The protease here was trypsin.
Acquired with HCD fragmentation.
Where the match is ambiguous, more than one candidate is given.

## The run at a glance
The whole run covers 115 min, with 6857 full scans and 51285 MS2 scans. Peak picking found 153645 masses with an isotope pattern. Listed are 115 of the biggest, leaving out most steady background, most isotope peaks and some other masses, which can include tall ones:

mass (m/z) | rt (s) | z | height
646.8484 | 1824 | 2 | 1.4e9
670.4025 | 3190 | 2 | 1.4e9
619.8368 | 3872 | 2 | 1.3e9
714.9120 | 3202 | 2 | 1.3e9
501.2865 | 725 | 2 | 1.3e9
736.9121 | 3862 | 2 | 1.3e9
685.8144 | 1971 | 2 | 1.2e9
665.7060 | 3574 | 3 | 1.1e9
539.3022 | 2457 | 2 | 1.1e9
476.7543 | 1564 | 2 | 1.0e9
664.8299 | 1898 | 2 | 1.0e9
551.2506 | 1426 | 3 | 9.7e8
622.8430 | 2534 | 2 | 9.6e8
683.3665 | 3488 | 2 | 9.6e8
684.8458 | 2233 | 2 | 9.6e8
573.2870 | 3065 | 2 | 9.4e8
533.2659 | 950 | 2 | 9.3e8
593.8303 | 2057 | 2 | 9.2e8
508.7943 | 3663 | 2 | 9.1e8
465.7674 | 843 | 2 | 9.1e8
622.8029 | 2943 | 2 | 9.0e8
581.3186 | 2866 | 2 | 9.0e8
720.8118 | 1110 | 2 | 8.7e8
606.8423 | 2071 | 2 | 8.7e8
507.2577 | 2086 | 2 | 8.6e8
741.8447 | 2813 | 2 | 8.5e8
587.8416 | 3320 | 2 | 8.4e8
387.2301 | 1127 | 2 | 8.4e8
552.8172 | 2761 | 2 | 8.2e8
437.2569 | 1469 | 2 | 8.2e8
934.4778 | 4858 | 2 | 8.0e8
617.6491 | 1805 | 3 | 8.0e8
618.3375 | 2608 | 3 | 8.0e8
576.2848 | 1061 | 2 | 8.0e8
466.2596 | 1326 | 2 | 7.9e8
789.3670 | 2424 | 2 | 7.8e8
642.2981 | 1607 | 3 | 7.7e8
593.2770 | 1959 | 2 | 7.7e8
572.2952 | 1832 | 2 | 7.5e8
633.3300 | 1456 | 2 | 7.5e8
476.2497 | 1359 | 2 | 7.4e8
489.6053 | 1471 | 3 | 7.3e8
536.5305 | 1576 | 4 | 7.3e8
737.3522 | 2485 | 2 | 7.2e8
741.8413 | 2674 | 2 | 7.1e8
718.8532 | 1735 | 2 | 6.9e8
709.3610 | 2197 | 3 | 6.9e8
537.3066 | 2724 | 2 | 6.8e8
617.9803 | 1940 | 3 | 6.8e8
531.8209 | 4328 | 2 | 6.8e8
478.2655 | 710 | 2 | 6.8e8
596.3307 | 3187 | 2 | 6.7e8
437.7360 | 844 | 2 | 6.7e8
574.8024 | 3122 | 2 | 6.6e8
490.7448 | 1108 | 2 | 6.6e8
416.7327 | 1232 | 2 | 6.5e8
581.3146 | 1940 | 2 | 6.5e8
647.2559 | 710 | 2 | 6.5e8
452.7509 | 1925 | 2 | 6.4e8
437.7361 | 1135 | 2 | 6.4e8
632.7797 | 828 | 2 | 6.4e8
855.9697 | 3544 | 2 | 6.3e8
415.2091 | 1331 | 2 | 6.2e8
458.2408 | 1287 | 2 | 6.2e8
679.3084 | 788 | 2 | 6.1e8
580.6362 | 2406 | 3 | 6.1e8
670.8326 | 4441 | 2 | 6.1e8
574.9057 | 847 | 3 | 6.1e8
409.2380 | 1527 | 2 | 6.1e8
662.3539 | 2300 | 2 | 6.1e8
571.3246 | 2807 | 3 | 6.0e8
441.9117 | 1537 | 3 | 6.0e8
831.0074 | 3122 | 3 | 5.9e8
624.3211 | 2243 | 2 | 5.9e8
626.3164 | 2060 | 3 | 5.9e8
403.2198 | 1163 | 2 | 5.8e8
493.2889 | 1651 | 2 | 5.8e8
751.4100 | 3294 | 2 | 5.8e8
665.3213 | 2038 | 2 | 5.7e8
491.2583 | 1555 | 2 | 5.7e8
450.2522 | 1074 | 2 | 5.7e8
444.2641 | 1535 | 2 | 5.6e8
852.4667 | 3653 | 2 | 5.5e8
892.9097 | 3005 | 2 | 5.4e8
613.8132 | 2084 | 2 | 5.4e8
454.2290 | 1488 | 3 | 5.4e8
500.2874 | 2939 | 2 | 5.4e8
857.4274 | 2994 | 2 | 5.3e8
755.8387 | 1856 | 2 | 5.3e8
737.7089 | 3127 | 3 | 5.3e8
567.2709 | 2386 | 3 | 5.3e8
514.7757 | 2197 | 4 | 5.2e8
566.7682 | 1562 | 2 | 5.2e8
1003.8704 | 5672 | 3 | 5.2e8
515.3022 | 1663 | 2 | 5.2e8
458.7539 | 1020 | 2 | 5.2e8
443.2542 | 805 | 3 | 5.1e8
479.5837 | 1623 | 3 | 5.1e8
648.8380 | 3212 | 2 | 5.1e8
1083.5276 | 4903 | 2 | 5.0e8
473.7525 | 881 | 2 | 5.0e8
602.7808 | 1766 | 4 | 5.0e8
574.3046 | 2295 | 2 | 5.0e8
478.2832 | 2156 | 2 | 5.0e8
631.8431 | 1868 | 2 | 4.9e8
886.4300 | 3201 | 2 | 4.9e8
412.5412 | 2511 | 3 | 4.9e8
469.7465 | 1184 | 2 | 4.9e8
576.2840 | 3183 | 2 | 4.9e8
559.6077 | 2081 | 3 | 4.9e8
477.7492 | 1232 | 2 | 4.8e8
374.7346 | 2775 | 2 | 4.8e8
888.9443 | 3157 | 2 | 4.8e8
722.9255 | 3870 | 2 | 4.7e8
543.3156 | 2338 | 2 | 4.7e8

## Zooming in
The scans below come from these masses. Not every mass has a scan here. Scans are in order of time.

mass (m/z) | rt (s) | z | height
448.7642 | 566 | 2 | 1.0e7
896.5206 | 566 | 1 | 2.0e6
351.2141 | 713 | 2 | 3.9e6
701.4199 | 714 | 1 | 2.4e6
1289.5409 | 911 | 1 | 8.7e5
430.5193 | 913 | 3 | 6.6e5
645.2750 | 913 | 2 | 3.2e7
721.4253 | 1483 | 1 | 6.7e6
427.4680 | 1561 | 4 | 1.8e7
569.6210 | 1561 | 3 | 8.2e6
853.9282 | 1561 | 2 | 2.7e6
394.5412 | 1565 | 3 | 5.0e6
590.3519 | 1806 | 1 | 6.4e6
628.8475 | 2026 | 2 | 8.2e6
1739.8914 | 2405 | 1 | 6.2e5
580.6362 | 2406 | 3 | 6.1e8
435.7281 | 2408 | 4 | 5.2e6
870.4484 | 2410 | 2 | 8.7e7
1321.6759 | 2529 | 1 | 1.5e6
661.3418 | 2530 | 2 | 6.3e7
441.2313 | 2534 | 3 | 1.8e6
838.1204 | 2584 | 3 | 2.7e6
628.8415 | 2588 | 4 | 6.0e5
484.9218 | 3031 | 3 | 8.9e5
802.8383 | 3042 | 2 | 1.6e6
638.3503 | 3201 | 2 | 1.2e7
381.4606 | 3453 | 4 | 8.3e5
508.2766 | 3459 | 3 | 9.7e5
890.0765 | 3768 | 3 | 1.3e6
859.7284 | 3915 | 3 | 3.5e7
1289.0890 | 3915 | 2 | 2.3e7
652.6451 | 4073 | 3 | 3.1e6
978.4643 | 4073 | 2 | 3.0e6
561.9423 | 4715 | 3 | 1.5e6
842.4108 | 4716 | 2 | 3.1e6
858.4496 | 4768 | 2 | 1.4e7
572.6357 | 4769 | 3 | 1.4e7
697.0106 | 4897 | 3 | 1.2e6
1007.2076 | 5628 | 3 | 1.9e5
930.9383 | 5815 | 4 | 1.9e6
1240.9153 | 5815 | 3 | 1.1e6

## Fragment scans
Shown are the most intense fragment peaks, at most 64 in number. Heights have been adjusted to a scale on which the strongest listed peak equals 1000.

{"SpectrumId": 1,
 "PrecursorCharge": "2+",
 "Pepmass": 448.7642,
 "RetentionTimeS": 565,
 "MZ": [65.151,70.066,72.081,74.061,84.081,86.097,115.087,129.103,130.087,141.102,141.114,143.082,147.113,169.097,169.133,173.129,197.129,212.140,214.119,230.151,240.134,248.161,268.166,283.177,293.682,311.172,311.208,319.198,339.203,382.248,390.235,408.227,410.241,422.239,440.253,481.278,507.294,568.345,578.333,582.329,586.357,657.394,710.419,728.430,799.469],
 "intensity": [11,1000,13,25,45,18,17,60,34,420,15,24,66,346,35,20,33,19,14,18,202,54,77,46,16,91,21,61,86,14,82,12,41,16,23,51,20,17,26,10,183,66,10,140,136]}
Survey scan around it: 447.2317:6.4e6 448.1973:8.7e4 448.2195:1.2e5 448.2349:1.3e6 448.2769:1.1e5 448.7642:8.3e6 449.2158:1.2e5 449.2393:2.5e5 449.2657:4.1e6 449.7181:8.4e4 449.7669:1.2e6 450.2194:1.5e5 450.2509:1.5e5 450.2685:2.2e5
Match: PAAAPVAATK (prob. 0.99)
Assignments: imm. P 70.07 | imm. V 72.08 | imm. T 74.06 | imm. K-NH3 84.08 | internal AA-CO 115.09 | y1-H2O 129.10 | y1-NH3 130.09 | a2 141.10 | internal AA 143.08 | y1 147.11 | b2 169.10 | internal PV-CO 169.13 | internal PV 197.13 | a3 212.14 | internal AAA 214.12 | y2-H2O 230.15 | b3 240.13 | y2 248.16 | internal APV 268.17 | a4 283.18 | y6++ 293.68 | b4 311.17 | y3 319.20 | internal AAPV 339.20 | y4 390.24 | b5 408.23 | prec-NH3++ 440.25 | b6 507.29 | y6-H2O 568.35 | b7 578.33 | y6 586.36 | y7 657.39 | y8-H2O 710.42 | y8 728.43 | y9 799.47

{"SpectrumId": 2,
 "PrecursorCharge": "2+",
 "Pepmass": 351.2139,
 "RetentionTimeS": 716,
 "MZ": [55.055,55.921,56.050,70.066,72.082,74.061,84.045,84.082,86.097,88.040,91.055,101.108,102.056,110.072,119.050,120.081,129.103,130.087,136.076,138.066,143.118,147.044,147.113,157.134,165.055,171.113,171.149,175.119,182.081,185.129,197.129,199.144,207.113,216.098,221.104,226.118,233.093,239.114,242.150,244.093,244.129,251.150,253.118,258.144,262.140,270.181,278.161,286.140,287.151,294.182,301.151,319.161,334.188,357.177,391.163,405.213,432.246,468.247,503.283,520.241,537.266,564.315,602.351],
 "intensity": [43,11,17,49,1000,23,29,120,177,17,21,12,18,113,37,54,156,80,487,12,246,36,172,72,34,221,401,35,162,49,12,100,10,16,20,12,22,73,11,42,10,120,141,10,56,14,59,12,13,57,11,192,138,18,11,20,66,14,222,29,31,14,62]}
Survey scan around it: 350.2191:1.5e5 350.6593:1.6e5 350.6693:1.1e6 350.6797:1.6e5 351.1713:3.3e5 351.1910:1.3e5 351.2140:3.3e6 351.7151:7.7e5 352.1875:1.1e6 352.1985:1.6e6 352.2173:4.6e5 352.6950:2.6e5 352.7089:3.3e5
Match: VVAIGDK (prob. 0.99)
Assignments: imm. V 72.08 | imm. K-NH3 84.08 | imm. L/I 86.10 | imm. D 88.04 | imm. K 101.11 | y1-H2O 129.10 | y1-NH3 130.09 | internal VA-CO 143.12 | y1 147.11 | internal AI-CO 157.13 | internal VA 171.11 | a2 171.15 | internal AI 185.13 | b2 199.14 | internal AIG 242.15 | y2-H2O 244.13 | y2 262.14 | b3 270.18 | internal IGD 286.14 | y3-H2O 301.15 | y3 319.16 | internal AIGD 357.18 | y4 432.25 | y5 503.28 | y6 602.35

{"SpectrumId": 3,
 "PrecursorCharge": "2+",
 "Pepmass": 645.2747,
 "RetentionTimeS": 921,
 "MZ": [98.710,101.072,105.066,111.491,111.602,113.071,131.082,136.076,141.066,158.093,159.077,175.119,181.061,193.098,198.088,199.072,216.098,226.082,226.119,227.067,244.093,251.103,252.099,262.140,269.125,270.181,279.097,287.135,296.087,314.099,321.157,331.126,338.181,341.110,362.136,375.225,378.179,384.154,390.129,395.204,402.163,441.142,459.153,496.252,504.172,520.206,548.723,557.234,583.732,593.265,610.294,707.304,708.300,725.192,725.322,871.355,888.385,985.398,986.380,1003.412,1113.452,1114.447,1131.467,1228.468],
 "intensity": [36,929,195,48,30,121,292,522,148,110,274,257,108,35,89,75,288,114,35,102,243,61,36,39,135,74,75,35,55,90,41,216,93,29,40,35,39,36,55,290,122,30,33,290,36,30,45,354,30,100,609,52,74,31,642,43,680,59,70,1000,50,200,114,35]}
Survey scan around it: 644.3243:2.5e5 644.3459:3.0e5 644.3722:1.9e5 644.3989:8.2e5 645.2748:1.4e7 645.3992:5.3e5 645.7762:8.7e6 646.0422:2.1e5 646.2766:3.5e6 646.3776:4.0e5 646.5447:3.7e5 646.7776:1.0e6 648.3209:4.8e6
Match: ASQDYDNTGYR (prob. 0.99)
Assignments: imm. Q 101.07 | a2 131.08 | imm. Y 136.08 | b2-H2O 141.07 | y1-NH3 158.09 | b2 159.08 | y1 175.12 | internal SQ-H2O 198.09 | internal SQ 216.10 | internal QD 244.09 | internal DY-CO 251.10 | b3-H2O 269.13 | internal DY 279.10 | b3 287.14 | y2-NH3 321.16 | internal SQD 331.13 | y2 338.18 | y3-NH3 378.18 | b4-H2O 384.15 | y3 395.20 | b4 402.16 | y4 496.25 | y9-H2O++ 557.23 | y5-NH3 593.27 | y5 610.29 | y6-NH3 708.30 | y6 725.32 | y7-NH3 871.36 | y7 888.39 | y8-H2O 985.40 | y8-NH3 986.38 | y8 1003.41 | y9-H2O 1113.45 | y9-NH3 1114.45 | y9 1131.47

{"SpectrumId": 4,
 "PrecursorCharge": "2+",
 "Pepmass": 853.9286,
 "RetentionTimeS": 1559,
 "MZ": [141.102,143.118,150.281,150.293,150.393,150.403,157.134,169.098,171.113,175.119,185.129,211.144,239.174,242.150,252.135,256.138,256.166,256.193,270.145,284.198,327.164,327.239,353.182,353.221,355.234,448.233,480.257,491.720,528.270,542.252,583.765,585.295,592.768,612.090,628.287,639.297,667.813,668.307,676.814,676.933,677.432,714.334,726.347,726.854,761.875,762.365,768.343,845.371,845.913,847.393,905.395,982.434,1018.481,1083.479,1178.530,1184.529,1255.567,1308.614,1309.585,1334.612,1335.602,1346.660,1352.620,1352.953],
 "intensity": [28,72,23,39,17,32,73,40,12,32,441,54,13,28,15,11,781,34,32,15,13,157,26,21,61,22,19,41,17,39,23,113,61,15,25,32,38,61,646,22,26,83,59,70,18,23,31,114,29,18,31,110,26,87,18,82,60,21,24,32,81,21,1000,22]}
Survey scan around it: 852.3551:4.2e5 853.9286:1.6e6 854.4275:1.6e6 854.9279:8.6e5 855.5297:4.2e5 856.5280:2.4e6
Match: LAAVPATTHMEHLC[Carbamidomethyl]R (prob. 0.99)
Assignments: internal PA-CO 141.10 | internal AV-CO 143.12 | a2 157.13 | internal PA 169.10 | internal AV 171.11 | y1 175.12 | b2 185.13 | internal AAV 242.15 | internal PAT-H2O 252.14 | b3 256.17 | internal PAT 270.15 | a4 327.24 | b4 355.23 | y3 448.23 | y7++ 491.72 | y9-H2O++ 583.77 | y4 585.30 | y9++ 592.77 | y10++ 628.29 | y11-H2O++ 667.81 | y11++ 676.81 | y5 714.33 | y12++ 726.35 | y12++ 13C 726.85 | y6 845.37 | y7 982.43 | y8 1083.48 | y9 1184.53 | y10 1255.57 | y11-H2O 1334.61 | y11-NH3 1335.60 | y11 1352.62

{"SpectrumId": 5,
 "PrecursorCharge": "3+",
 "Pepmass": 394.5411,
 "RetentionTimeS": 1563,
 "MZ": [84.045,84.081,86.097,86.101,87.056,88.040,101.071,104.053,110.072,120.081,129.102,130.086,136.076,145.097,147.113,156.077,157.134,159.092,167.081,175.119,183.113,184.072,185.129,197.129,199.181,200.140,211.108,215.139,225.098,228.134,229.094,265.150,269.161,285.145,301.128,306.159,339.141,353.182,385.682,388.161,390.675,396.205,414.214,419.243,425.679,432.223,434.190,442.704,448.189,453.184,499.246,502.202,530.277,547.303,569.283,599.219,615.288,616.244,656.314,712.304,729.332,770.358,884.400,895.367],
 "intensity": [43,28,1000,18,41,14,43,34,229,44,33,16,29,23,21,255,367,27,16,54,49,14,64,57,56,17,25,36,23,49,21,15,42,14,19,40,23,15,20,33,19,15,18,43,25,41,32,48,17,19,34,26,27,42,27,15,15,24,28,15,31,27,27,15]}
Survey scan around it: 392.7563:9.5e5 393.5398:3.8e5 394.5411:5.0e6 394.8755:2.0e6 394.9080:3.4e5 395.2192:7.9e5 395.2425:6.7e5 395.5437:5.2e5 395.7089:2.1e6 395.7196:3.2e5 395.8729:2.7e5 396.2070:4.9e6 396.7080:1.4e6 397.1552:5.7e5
Match: ALLNNSHYLH (prob. 0.99)
Assignments: imm. L/I 86.10 | imm. N 87.06 | imm. H 110.07 | imm. Y 136.08 | y1 156.08 | a2 157.13 | b2 185.13 | internal LN-CO 200.14 | internal SH 225.10 | internal LN 228.13 | internal NN 229.09 | y2 269.16 | y4++ 285.15 | internal HY 301.13 | internal NSH 339.14 | y6++ 385.68 | internal SHY 388.16 | y3-H2O 414.21 | y3 432.22 | y7-NH3++ 434.19 | y7++ 442.70 | internal NNSH 453.18 | y8++ 499.25 | internal NSHY 502.20 | y4 569.28 | y5 656.31 | y6 770.36 | y7 884.40

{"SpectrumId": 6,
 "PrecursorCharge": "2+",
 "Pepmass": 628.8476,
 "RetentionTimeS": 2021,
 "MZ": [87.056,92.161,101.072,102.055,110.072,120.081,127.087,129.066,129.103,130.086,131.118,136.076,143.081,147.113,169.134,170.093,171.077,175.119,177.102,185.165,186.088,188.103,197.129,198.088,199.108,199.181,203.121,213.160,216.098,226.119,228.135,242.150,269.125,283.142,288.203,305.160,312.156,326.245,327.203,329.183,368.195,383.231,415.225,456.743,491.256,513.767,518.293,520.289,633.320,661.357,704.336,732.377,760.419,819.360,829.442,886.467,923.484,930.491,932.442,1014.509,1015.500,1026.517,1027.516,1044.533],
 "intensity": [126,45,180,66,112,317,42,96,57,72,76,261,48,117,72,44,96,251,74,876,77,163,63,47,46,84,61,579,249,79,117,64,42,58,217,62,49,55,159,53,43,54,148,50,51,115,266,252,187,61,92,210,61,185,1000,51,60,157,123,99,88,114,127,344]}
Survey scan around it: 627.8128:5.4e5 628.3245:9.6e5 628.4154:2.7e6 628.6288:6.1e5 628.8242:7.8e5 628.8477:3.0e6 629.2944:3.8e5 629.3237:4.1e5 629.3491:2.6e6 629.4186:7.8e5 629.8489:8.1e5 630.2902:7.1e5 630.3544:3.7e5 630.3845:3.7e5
Match: VLNTPVDTEIR (prob. 0.99)
Assignments: imm. N 87.06 | imm. E 102.06 | internal PV-CO 169.13 | y1 175.12 | a2 185.17 | internal NT-CO 188.10 | internal PV 197.13 | internal NT-H2O 198.09 | internal TP 199.11 | b2 213.16 | internal NT 216.10 | internal LN 228.14 | y2 288.20 | internal PVD 312.16 | b3 327.20 | internal LNT 329.18 | y7++ 415.23 | y8-H2O++ 456.74 | y9-H2O++ 513.77 | y4 518.29 | y5 633.32 | y7 829.44 | y8 930.49 | y9-H2O 1026.52 | y9-H2O 13C 1027.52 | y9 1044.53

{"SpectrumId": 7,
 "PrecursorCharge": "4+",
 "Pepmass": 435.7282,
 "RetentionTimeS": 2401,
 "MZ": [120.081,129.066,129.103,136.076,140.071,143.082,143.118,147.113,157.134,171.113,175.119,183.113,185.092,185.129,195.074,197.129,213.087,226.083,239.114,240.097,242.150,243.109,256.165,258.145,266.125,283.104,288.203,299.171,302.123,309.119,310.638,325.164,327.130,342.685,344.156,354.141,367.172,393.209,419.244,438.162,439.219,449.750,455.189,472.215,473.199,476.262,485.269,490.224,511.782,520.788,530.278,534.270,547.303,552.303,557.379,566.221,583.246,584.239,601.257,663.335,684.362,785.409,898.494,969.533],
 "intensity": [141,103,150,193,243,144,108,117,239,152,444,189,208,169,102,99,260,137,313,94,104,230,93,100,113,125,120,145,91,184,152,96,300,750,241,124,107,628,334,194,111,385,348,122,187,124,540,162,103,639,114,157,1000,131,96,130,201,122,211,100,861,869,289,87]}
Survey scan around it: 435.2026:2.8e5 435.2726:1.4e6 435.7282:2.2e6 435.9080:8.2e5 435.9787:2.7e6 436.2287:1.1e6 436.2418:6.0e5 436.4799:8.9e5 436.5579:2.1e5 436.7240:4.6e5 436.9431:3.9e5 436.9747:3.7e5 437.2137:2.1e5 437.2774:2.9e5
Match: ETNQQVAALTHQMIR (prob. 0.99)
Assignments: internal AA 143.08 | internal VA-CO 143.12 | internal AL-CO 157.13 | internal VA 171.11 | y1 175.12 | internal AL 185.13 | b2-H2O 213.09 | internal TH 239.11 | internal VAA 242.15 | internal NQ 243.11 | internal AAL 256.17 | internal HQ 266.13 | y2 288.20 | internal QVA 299.17 | b3-H2O 327.13 | y5++ 342.69 | internal TNQ 344.16 | internal THQ 367.17 | y6++ 393.21 | y3 419.24 | y7++ 449.75 | b4-H2O 455.19 | internal TNQQ 472.22 | b4 473.20 | y8-H2O++ 476.26 | y8++ 485.27 | y9-H2O++ 511.78 | y9++ 520.79 | y4-NH3 530.28 | y4 547.30 | b5-H2O 583.25 | b5 601.26 | y5 684.36 | y6 785.41 | y7 898.49 | y8 969.53

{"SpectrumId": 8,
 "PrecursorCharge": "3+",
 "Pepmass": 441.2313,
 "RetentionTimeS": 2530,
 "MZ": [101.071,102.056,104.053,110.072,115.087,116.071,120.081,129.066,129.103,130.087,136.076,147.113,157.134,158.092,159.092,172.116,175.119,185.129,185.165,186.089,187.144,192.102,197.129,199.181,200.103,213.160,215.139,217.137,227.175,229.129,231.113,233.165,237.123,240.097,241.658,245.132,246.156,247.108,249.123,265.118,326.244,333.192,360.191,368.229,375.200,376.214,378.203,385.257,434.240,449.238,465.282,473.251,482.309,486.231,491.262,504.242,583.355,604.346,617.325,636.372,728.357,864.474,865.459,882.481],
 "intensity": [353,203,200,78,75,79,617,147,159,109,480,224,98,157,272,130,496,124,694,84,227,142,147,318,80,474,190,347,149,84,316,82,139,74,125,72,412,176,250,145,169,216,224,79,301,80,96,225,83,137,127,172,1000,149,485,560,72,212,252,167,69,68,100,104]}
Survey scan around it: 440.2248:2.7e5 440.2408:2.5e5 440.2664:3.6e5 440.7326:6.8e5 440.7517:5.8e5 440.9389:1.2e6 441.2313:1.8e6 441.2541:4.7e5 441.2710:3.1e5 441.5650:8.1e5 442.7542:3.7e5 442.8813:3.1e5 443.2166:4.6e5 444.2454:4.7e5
Match: YTLAQQLEEAR (prob. 0.99)
Assignments: imm. Q 101.07 | imm. E 102.06 | imm. Y 136.08 | y1-NH3 158.09 | y1 175.12 | y2-NH3 229.13 | a2 237.12 | y2 246.16 | b2-H2O 247.11 | b2 265.12 | b3-H2O 360.19 | y3 375.20 | b3 378.20 | b4 449.24 | y4-H2O 486.23 | y4 504.24 | y5 617.33 | y6-NH3 728.36
Probably co-isolated: LVIIANNTPPLR (3+, m/z 440.94): b2 213.16 | b3 326.24 | y3 385.26 | y4 482.31 | y5 583.36 | y8 882.48

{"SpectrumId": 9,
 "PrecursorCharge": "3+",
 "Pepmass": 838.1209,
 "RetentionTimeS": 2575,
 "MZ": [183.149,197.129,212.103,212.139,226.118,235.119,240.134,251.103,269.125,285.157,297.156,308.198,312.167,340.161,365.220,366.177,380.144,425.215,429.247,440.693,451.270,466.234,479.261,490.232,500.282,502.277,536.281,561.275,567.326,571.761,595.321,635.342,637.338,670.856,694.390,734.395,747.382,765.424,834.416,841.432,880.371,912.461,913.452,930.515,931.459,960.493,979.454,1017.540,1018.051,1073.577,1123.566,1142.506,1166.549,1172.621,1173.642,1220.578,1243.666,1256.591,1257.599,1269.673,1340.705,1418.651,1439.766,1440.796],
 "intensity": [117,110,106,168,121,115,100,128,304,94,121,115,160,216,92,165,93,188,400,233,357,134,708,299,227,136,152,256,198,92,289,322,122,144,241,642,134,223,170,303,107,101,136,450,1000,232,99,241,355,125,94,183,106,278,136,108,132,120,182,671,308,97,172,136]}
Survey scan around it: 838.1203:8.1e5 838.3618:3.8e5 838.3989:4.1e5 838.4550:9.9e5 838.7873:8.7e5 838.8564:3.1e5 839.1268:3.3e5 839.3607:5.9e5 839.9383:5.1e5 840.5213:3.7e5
Match: GGGPPLPGAAQGIVAPGGGAPVPHAPANK (prob. 0.90)
Assignments: internal PV 197.13 | internal GGP 212.10 | internal PGA 226.12 | internal PH 235.12 | internal APA 240.13 | b4 269.13 | internal PGAA 297.16 | internal PPL 308.20 | internal PGGGA 340.16 | internal GPPL 365.22 | b5 366.18 | internal PGAAQ 425.22 | y4 429.25 | a6 451.27 | b6 479.26 | y5 500.28 | internal PVPHA 502.28 | y14++ 635.34 | y6 637.34 | y15++ 670.86 | y7 734.40 | y9 930.52 | b12 960.49 | y23++ 1017.54 | b13 1073.58 | b14 1172.62 | b15 1243.67 | y14 1269.67 | b16 1340.71 | y16 1439.77

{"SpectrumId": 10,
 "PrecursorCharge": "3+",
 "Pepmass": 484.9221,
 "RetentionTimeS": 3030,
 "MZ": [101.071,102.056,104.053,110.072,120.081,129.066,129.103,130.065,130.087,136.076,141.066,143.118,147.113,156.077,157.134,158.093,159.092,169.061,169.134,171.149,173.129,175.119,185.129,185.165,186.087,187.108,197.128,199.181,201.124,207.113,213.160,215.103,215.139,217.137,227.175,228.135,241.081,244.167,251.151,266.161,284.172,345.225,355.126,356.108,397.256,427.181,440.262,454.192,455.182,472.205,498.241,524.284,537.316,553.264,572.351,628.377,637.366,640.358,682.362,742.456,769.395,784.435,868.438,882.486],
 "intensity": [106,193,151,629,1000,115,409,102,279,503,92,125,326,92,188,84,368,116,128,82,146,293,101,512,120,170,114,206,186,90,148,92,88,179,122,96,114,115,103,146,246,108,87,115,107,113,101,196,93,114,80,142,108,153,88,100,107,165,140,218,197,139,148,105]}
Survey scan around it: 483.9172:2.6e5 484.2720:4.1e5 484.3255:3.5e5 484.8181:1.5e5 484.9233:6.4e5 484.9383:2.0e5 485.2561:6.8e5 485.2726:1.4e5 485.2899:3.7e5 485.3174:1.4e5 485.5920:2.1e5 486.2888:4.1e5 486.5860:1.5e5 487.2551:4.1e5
Match: QEDVVIEGWLHK (prob. 0.99)
Assignments: a1 101.07 | imm. E 102.06 | imm. H 110.07 | y1-H2O 129.10 | y1-NH3 130.09 | y1 147.11 | imm. W 159.09 | b2-NH3 241.08 | y2-H2O 266.16 | y2 284.17 | b3-H2O 355.13 | b3-NH3 356.11 | y3 397.26 | b4-H2O 454.19 | b4-NH3 455.18 | b4 472.21 | b5-H2O 553.26 | y5 640.36 | y6 769.40 | y7 882.49

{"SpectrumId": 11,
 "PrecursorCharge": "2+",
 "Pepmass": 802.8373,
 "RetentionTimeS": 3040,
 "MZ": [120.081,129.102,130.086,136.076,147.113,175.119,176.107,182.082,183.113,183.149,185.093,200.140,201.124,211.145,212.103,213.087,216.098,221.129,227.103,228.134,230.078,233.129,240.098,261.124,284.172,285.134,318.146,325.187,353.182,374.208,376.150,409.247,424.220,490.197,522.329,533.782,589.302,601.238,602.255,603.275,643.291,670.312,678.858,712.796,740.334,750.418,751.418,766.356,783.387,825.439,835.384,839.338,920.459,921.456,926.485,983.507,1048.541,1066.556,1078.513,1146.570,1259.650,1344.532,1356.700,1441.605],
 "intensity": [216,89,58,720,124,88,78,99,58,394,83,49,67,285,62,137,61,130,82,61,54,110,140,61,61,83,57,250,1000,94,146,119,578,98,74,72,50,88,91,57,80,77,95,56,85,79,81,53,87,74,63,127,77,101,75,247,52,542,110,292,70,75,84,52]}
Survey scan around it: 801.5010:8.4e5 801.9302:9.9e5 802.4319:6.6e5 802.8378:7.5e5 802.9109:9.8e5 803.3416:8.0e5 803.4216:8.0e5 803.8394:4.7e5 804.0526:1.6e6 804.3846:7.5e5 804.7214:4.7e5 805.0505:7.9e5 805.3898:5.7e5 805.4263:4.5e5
Match: YPDYNIHFSNDGY (prob. 0.90)
Assignments: imm. F 120.08 | imm. Y 136.08 | y1 182.08 | a2 233.13 | b2 261.12 | b3 376.15 | y12-NH3++ 712.80 | y7 839.34 | y12 1441.61

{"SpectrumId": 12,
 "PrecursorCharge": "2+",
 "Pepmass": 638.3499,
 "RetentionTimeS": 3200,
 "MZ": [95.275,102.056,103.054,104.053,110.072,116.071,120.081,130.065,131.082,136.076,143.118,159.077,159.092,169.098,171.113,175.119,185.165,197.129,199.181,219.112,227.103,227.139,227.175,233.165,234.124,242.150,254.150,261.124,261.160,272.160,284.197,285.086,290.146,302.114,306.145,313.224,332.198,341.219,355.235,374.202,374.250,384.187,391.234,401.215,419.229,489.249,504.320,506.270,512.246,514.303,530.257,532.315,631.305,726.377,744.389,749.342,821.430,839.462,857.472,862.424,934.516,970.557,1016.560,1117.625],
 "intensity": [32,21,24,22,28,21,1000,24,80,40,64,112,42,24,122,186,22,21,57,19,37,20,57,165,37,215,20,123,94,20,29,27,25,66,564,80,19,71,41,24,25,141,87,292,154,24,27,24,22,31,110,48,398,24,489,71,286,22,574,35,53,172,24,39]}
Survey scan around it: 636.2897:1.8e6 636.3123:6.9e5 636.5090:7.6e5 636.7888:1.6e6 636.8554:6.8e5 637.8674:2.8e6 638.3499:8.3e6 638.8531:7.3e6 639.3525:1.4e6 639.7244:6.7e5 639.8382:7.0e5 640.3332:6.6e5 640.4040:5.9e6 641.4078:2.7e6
Match: SAFILLTEPER (prob. 0.99)
Assignments: imm. E 102.06 | imm. F 120.08 | a2 131.08 | b2 159.08 | y1 175.12 | internal IL-CO 199.18 | internal AF 219.11 | internal EP 227.10 | internal IL 227.18 | internal FI-CO 233.17 | internal FI 261.16 | b3 306.15 | internal AFI 332.20 | y3-NH3 384.19 | a4 391.23 | y3 401.22 | b4 419.23 | a5 504.32 | y4-H2O 512.25 | b5-H2O 514.30 | y4 530.26 | b5 532.32 | y5 631.31 | y6-H2O 726.38 | y6 744.39 | y7-H2O 839.46 | y7 857.47 | y8 970.56 | y9 1117.63
Probably co-isolated: VAAVIPAFPYAR (2+, m/z 637.87): b2 171.11 | b3 242.15 | b4 341.22 | y4 506.27 | y7 821.43 | y8 934.52

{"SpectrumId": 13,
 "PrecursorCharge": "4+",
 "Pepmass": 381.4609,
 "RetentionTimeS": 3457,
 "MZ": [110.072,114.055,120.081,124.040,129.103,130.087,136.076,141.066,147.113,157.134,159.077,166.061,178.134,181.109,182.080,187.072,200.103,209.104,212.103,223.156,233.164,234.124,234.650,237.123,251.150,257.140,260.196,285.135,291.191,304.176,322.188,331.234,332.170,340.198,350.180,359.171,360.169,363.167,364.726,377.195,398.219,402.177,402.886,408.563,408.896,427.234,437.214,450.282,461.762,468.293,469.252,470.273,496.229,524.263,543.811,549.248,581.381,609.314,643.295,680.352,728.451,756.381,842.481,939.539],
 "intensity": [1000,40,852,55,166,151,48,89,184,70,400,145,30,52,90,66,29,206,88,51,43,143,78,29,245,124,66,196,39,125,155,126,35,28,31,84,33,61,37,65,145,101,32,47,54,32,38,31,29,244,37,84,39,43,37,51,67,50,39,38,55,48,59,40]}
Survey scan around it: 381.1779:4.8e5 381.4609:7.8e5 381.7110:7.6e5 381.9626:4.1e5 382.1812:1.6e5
Match: DAIHFPNFIHALK (prob. 0.99)
Assignments: imm. H 110.07 | imm. F 120.08 | y1-H2O 129.10 | y1-NH3 130.09 | y1 147.11 | a2 159.08 | internal HA-CO 181.11 | b2 187.07 | internal HA 209.10 | internal PN 212.10 | internal IH-CO 223.16 | y4++ 234.65 | internal IH 251.15 | internal HF-CO 257.14 | y2 260.20 | internal HF 285.14 | y5++ 291.19 | internal AIH 322.19 | y3 331.23 | b6-H2O++ 332.17 | internal FPN 359.17 | y6++ 364.73 | internal IHF 398.22 | y10+++ 408.56 | y10+++ 13C 408.90 | b4 437.21 | y4-H2O 450.28 | y8-NH3++ 461.76 | y4 468.29 | internal AIHF 469.25 | y8++ 470.27 | internal HFPN 496.23 | y9++ 543.81 | y5 581.38 | internal PNFIH 609.31 | b12-NH3++ 680.35 | y6 728.45 | y7 842.48 | y8 939.54

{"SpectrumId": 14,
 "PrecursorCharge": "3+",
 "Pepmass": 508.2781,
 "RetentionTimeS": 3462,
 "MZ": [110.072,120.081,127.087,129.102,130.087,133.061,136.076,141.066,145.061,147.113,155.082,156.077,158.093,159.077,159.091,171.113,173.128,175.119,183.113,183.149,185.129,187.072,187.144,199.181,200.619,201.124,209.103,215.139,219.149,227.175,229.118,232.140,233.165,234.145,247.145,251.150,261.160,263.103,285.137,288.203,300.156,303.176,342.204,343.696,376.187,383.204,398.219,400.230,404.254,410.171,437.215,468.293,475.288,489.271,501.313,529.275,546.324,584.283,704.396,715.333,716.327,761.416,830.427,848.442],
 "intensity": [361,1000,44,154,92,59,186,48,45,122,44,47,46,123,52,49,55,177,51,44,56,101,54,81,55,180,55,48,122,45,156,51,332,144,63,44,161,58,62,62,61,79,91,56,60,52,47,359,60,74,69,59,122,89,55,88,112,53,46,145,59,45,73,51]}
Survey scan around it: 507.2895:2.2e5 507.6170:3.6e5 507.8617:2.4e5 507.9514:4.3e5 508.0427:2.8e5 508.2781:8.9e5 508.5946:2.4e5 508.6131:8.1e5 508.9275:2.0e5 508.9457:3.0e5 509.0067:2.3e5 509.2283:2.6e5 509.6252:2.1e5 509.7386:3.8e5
The same neutral mass as scan 13, at another charge and at about the same time. Shared peaks include scan 13's b2, b4, y1 and y4.
Match: DAIHFPNFIHALK (prob. 0.99)
Assignments: imm. H 110.07 | imm. F 120.08 | y1-H2O 129.10 | y1-NH3 130.09 | y1 147.11 | a2 159.08 | b2 187.07 | b3 300.16 | internal IHF 398.22 | b4 437.22 | y4 468.29 | b5 584.28 | y12++ 704.40
Probably co-isolated: FLIDLASGGTAAAVSK (3+, m/z 507.62): y2 234.15 | b2 261.16 | y4 404.25 | y5 475.29 | b4 489.27 | y6 546.32 | y9 761.42 | y10 848.44

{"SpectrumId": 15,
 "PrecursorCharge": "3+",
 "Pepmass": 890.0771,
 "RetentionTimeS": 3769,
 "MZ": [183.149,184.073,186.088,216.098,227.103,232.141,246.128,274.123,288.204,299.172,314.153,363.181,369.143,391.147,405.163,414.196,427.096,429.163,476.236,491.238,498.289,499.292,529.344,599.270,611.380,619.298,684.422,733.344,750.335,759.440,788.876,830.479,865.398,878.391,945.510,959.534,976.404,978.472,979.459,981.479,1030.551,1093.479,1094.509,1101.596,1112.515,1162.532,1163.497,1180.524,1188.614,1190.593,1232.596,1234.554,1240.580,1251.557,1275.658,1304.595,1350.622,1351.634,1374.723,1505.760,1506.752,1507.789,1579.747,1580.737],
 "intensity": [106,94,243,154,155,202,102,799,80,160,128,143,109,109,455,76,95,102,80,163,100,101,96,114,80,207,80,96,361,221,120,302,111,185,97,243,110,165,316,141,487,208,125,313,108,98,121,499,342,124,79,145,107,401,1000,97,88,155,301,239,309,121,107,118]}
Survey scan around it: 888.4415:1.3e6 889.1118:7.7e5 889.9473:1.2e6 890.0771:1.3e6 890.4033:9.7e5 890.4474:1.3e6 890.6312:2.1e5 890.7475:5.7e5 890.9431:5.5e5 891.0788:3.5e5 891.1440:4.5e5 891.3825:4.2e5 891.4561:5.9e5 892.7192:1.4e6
Match: NALDENDFGITNLASNTQMQQMGR (prob. 0.99)
Assignments: b2 186.09 | y2 232.14 | y4++ 246.13 | b3 299.17 | y3 363.18 | b4 414.20 | y4 491.24 | y5 619.30 | y6 750.34 | y7 878.39 | b9 976.40 | y8 979.46 | y9 1093.48 | y10-NH3 1163.50 | y10 1180.52 | y11-NH3 1234.55 | y11 1251.56 | b12 1304.60 | y14 1579.75 | y14 13C 1580.74
Probably co-isolated: LC[Carbamidomethyl]MVSSAAEATEQILR (2+, m/z 889.95): b2 274.12 | y2 288.20 | b3 405.16 | y4 529.34 | y6 759.44 | y7 830.48 | y9 1030.55 | y10 1101.60 | y12 1275.66 | y13 1374.72 | y14 1505.76

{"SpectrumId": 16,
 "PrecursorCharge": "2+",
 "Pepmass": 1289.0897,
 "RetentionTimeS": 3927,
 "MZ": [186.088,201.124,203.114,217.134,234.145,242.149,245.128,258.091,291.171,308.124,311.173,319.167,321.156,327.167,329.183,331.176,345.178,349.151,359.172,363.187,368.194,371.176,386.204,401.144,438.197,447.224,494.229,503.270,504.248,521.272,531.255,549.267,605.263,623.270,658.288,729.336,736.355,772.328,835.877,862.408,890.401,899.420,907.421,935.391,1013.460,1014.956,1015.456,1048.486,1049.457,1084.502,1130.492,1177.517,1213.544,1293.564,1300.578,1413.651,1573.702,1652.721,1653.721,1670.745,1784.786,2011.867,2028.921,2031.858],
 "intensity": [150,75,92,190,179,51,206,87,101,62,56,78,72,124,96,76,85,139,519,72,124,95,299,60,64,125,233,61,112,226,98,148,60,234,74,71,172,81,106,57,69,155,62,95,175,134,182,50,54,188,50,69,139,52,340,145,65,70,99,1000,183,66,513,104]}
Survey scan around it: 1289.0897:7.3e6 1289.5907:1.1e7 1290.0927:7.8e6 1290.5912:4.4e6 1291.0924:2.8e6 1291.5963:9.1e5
Match: SLQGYPFNPC[Carbamidomethyl]LSEANYLEMESK (prob. 0.99)
Assignments: internal QG 186.09 | b2 201.12 | internal PF-CO 217.13 | y2 234.15 | internal LQ 242.15 | internal PF 245.13 | internal PC[Carbamidomethyl] 258.09 | b3-H2O 311.17 | b3 329.18 | y3-H2O 345.18 | internal QGY 349.15 | internal PFN 359.17 | y3 363.19 | b4-H2O 368.19 | internal PC[Carbamidomethyl]L 371.18 | b4 386.20 | y4 494.23 | a5 521.27 | b5-H2O 531.26 | b5 549.27 | y5-H2O 605.26 | y5 623.27 | internal PC[Carbamidomethyl]LSEA 658.29 | internal PFNPC[Carbamidomethyl]L 729.34 | y6 736.36 | y14++ 835.88 | b8-NH3 890.40 | y7 899.42 | y8 1013.46 | y17++ 1014.96 | y17++ 13C 1015.46 | y9 1084.50 | y10 1213.54 | y11 1300.58 | y12 1413.65 | y13 1573.70 | y14-H2O 1652.72 | y14-NH3 1653.72 | y14 1670.75 | y15 1784.79 | y17-NH3 2011.87 | y17 2028.92

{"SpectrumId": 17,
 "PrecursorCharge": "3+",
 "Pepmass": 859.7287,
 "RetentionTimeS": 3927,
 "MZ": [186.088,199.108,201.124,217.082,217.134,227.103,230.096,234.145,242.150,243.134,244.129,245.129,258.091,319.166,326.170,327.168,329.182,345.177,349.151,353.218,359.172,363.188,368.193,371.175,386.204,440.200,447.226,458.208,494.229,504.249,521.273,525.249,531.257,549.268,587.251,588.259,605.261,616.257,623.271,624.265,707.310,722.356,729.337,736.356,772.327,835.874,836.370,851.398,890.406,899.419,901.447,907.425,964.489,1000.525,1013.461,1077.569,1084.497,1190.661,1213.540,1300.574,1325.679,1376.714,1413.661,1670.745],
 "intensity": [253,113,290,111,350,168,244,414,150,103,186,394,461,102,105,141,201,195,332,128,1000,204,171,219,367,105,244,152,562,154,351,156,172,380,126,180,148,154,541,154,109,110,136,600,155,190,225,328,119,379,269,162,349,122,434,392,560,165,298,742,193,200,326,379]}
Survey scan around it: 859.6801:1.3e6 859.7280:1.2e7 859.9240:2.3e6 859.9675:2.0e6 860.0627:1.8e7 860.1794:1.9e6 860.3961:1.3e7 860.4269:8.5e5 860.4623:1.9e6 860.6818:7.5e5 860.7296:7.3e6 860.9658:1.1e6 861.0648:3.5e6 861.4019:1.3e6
The same neutral mass as scan 16, at another charge and at about the same time. Shared peaks include scan 16's y7, y8, y9, y10, y11, y12, y14 and y14++.
Match: SLQGYPFNPC[Carbamidomethyl]LSEANYLEMESK (prob. 0.99)
Assignments: internal QG 186.09 | b2 201.12 | internal SE 217.08 | internal PF-CO 217.13 | internal PC[Carbamidomethyl]-CO 230.10 | y2 234.15 | internal LQ 242.15 | internal LE 243.13 | internal PF 245.13 | internal PC[Carbamidomethyl] 258.09 | b3 329.18 | y3-H2O 345.18 | internal QGY 349.15 | internal PFN 359.17 | y3 363.19 | b4-H2O 368.19 | internal PC[Carbamidomethyl]L 371.18 | b4 386.20 | internal PC[Carbamidomethyl]LS 458.21 | y4 494.23 | a5 521.27 | b5-H2O 531.26 | b5 549.27 | internal PC[Carbamidomethyl]LSE 587.25 | y5-H2O 605.26 | internal PFNPC[Carbamidomethyl] 616.26 | y5 623.27 | internal PFNPC[Carbamidomethyl]L 729.34 | y6 736.36 | y14++ 835.87 | y14++ 13C 836.37 | b8-NH3 890.41 | y7 899.42 | b8 907.43 | y8 1013.46 | y9 1084.50 | y10 1213.54 | y11 1300.57 | y12 1413.66 | y14 1670.75

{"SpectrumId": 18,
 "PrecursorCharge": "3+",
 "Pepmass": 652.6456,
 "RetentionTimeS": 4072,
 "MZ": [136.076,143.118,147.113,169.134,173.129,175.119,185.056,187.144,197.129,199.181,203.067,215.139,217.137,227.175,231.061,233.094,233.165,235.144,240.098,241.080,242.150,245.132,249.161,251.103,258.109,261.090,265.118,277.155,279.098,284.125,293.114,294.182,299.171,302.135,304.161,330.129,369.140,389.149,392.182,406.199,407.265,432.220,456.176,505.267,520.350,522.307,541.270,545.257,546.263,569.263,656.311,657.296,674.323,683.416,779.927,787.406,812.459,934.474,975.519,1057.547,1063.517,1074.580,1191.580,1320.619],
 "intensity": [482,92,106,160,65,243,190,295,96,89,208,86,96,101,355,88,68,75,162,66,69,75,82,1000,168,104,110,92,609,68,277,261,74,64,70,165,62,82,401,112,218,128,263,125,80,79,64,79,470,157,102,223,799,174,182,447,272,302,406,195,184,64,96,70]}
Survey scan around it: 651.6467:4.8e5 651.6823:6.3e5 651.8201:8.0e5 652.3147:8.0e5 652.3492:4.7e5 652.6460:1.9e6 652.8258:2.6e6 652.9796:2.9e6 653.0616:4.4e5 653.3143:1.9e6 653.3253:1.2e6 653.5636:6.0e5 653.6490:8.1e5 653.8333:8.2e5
Match: DYLLMEQEFIQNQER (prob. 0.99)
Assignments: imm. Y 136.08 | y1 175.12 | internal LL-CO 199.18 | internal LM-CO 217.14 | internal LL 227.18 | internal EQ-H2O 240.10 | internal IQ 242.15 | internal LM 245.13 | internal YL-CO 249.16 | a2 251.10 | internal EQ 258.11 | b2-H2O 261.09 | internal YL 277.16 | b2 279.10 | y2 304.16 | internal MEQ 389.15 | b3 392.18 | y3 432.22 | b4 505.27 | y4 546.26 | y5-H2O 656.31 | y5-NH3 657.30 | y5 674.32 | y6 787.41 | y7 934.47 | y8 1063.52 | y9 1191.58 | y10 1320.62
Probably co-isolated: DDVYEYIIFK (2+, m/z 652.83): y1 147.11 | b2 231.06 | y2 294.18 | b3 330.13 | y3 407.27 | y4 520.35 | y5 683.42 | y6 812.46 | y7 975.52

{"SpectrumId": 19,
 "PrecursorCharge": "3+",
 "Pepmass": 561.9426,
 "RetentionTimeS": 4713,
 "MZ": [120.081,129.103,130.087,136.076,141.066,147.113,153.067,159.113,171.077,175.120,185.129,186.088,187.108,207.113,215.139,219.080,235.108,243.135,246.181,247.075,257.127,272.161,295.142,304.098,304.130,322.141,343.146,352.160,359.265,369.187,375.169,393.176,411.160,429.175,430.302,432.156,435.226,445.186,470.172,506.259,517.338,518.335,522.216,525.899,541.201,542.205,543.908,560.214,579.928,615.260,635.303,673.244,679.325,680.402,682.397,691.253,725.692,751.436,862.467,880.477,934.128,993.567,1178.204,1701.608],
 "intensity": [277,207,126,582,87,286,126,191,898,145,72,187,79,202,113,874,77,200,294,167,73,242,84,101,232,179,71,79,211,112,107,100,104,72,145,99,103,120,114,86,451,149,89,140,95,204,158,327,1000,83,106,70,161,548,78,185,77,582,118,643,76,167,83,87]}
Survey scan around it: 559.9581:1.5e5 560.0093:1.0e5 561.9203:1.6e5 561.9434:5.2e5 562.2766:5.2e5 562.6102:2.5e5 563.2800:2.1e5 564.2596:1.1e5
Match: DMGGAAGMLEAYSALVK (prob. 0.99)
Assignments: y1-H2O 129.10 | y1-NH3 130.09 | imm. Y 136.08 | y1 147.11 | internal AL 185.13 | internal GGA 186.09 | internal AY-CO 207.11 | internal LE-CO 215.14 | a2 219.08 | internal AY 235.11 | internal LE 243.14 | y2 246.18 | b2 247.08 | internal GGAA 257.13 | internal SAL 272.16 | b3 304.10 | internal AYS-H2O 304.13 | internal AYS 322.14 | y3 359.27 | internal AYSA 393.18 | y4 430.30 | b5 432.16 | internal YSAL 435.23 | y5 517.34 | b7-H2O 542.21 | b7 560.21 | b8-H2O 673.24 | y6 680.40 | b8 691.25 | y7 751.44 | y8-H2O 862.47 | y8 880.48 | y9 993.57

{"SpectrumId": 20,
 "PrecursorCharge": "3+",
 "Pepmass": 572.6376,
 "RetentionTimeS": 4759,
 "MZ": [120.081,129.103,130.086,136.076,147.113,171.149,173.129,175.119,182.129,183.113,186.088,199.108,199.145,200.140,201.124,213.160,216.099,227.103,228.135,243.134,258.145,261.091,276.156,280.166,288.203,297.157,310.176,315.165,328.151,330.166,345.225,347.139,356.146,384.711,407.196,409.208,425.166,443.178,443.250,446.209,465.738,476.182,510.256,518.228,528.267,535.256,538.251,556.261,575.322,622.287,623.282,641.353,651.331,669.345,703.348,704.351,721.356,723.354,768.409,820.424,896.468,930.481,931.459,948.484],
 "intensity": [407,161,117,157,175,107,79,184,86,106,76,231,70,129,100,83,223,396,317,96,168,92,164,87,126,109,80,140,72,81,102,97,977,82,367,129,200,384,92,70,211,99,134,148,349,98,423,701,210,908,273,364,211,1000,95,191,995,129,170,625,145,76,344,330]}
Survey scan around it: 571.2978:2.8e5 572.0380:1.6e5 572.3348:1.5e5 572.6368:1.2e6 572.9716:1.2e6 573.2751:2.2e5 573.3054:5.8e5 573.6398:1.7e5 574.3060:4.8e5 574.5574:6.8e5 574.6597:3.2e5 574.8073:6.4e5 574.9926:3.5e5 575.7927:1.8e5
Match: PEESLLVQVVSQMEK (prob. 0.99)
Assignments: y1-H2O 129.10 | y1-NH3 130.09 | y1 147.11 | internal VV-CO 171.15 | internal SL-CO 173.13 | internal SL-H2O 183.11 | a2 199.11 | internal VV 199.15 | internal VQ-CO 200.14 | internal SL 201.12 | internal LV 213.16 | internal SQ 216.10 | b2 227.10 | internal VQ 228.14 | y2-H2O 258.15 | internal ME 261.09 | y2 276.16 | internal VSQ-H2O 297.16 | internal VSQ 315.17 | a3 328.15 | internal ESL 330.17 | internal SQM 347.14 | b3 356.15 | y3 407.20 | b4-H2O 425.17 | b4 443.18 | internal ESLL 443.25 | internal VSQM 446.21 | y8-H2O++ 465.74 | internal SQME 476.18 | y4-NH3 518.23 | a5 528.27 | y4 535.26 | b5-H2O 538.25 | b5 556.26 | y5 622.29 | a6 641.35 | b6-H2O 651.33 | b6 669.35 | y6-H2O 703.35 | y6 721.36 | b7 768.41 | y7 820.42 | b8 896.47 | y8-H2O 930.48 | y8-NH3 931.46 | y8 948.48

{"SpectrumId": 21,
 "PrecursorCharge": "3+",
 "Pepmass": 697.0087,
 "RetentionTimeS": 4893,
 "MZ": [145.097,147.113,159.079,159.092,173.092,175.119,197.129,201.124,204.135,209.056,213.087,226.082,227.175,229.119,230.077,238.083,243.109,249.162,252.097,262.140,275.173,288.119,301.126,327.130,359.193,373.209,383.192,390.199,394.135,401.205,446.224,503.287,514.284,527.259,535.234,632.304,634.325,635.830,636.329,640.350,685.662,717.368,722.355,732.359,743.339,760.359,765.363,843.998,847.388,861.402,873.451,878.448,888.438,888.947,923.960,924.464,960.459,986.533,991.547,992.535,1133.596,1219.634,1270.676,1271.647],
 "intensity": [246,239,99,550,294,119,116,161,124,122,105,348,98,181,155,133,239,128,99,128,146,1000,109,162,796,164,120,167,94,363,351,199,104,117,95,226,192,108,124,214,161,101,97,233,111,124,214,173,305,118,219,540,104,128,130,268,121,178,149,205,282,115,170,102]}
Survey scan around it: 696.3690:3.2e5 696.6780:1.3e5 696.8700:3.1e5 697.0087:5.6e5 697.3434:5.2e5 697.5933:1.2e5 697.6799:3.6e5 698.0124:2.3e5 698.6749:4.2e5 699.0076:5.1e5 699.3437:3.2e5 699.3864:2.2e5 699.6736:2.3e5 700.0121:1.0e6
Match: NQADNIYHFLLQWSPDK (prob. 0.99)
Assignments: y1 147.11 | imm. W 159.09 | b2-NH3 226.08 | b2 243.11 | y2 262.14 | y3 359.19 | y4 446.22 | y5 632.30 | y10++ 635.83 | y10++ 13C 636.33 | y11++ 717.37 | y6-NH3 743.34 | y6 760.36 | y7 873.45 | y14++ 888.44 | y14++ 13C 888.95 | y15++ 923.96 | y15++ 13C 924.46 | y8 986.53 | y9 1133.60

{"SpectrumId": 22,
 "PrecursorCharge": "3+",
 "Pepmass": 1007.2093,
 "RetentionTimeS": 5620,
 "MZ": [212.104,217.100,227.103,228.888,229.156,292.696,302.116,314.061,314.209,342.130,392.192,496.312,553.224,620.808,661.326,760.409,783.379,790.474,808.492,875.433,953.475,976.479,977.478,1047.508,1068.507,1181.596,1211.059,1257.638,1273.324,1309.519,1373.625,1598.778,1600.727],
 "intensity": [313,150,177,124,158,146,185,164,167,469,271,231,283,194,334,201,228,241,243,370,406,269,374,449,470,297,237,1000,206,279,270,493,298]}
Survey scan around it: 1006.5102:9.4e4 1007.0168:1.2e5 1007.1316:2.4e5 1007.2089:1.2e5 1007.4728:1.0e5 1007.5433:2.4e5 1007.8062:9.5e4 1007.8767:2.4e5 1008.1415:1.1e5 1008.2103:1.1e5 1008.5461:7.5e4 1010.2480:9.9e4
Match: TVLLSIQALLSAPNPEDPLATDVAEQWK (prob. 0.90)
Assignments: internal PN 212.10 | internal PE 227.10 | b3 314.21 | internal PED 342.13 | b5-H2O 496.31 | internal PNPED 553.22 | y11-NH3++ 620.81 | y5 661.33 | y6 760.41 | b8-H2O 808.49 | y7 875.43 | y8 976.48 | y9 1047.51 | y11 1257.64 | y14 1598.78

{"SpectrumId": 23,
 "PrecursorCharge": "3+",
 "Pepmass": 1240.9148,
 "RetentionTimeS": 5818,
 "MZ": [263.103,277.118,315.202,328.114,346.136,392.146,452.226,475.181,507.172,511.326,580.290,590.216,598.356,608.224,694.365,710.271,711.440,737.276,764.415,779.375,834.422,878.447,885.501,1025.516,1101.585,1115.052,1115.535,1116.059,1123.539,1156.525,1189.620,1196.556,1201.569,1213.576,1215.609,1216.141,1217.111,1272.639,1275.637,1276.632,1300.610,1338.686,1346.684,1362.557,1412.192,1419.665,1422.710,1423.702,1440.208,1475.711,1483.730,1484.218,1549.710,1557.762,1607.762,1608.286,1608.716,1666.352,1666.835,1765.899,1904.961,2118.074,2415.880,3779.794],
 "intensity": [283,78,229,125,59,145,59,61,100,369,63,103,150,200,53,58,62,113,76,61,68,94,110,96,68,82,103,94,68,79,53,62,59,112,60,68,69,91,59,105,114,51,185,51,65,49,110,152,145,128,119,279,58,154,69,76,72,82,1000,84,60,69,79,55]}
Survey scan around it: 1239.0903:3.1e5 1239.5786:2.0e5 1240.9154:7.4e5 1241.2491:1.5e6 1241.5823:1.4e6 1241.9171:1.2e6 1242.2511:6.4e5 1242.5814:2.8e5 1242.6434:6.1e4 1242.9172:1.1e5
Match: DFEDTFSGMFNAIQNTHVPFFSSSESSLSPVAPK (prob. 0.99)
Assignments: b2 263.10 | internal FE 277.12 | y3 315.20 | b3 392.15 | internal NTHV 452.23 | b4 507.17 | y5 511.33 | b5-H2O 590.22 | y6 598.36 | b5 608.22 | y7 711.44 | b6-H2O 737.28 | y9 885.50 | y11 1101.59 | y21-NH3++ 1115.05 | y21++ 1123.54 | y23++ 1215.61 | y24++ 1272.64 | y13 1275.64 | y14 1422.71 | y14 13C 1423.70 | y27++ 1440.21 | y28++ 1483.73 | y30++ 1607.76 | y16 1666.84 | y17 1765.90 | y20 2118.07

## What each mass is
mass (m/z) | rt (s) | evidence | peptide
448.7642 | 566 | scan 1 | PAAAPVAATK
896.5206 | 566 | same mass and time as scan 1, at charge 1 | PAAAPVAATK
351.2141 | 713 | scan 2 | VVAIGDK
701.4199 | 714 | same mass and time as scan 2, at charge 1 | VVAIGDK
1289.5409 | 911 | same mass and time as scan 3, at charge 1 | ASQDYDNTGYR
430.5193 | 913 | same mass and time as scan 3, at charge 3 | ASQDYDNTGYR
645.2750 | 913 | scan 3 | ASQDYDNTGYR
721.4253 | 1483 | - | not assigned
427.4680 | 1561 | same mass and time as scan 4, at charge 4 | LAAVPATTHMEHLC[Carbamidomethyl]R
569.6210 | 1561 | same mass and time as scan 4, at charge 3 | LAAVPATTHMEHLC[Carbamidomethyl]R
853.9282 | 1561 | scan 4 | LAAVPATTHMEHLC[Carbamidomethyl]R
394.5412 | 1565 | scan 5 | ALLNNSHYLH
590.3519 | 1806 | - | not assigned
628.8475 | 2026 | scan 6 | VLNTPVDTEIR
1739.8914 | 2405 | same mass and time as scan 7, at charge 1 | ETNQQVAALTHQMIR
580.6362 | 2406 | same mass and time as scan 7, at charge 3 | ETNQQVAALTHQMIR
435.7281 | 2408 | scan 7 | ETNQQVAALTHQMIR
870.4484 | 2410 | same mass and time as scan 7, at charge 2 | ETNQQVAALTHQMIR
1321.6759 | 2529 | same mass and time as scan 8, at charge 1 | YTLAQQLEEAR
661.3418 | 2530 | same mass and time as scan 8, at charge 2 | YTLAQQLEEAR
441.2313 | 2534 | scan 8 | YTLAQQLEEAR
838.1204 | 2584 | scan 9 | GGGPPLPGAAQGIVAPGGGAPVPHAPANK
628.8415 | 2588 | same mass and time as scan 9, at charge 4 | GGGPPLPGAAQGIVAPGGGAPVPHAPANK
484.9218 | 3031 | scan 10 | QEDVVIEGWLHK
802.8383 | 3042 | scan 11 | YPDYNIHFSNDGY
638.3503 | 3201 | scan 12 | SAFILLTEPER
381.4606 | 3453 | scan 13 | DAIHFPNFIHALK
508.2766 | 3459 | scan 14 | DAIHFPNFIHALK
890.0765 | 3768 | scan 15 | NALDENDFGITNLASNTQMQQMGR
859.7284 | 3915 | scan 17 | SLQGYPFNPC[Carbamidomethyl]LSEANYLEMESK
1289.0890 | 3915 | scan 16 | SLQGYPFNPC[Carbamidomethyl]LSEANYLEMESK
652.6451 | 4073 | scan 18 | DYLLMEQEFIQNQER
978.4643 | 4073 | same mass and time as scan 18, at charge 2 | DYLLMEQEFIQNQER
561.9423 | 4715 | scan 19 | DMGGAAGMLEAYSALVK
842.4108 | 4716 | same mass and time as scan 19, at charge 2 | DMGGAAGMLEAYSALVK
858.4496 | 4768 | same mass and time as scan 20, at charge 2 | PEESLLVQVVSQMEK
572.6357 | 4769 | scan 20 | PEESLLVQVVSQMEK
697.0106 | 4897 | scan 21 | NQADNIYHFLLQWSPDK
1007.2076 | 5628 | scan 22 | TVLLSIQALLSAPNPEDPLATDVAEQWK
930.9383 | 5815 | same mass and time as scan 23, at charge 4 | DFEDTFSGMFNAIQNTHVPFFSSSESSLSPVAPK
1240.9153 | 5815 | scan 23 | DFEDTFSGMFNAIQNTHVPFFSSSESSLSPVAPK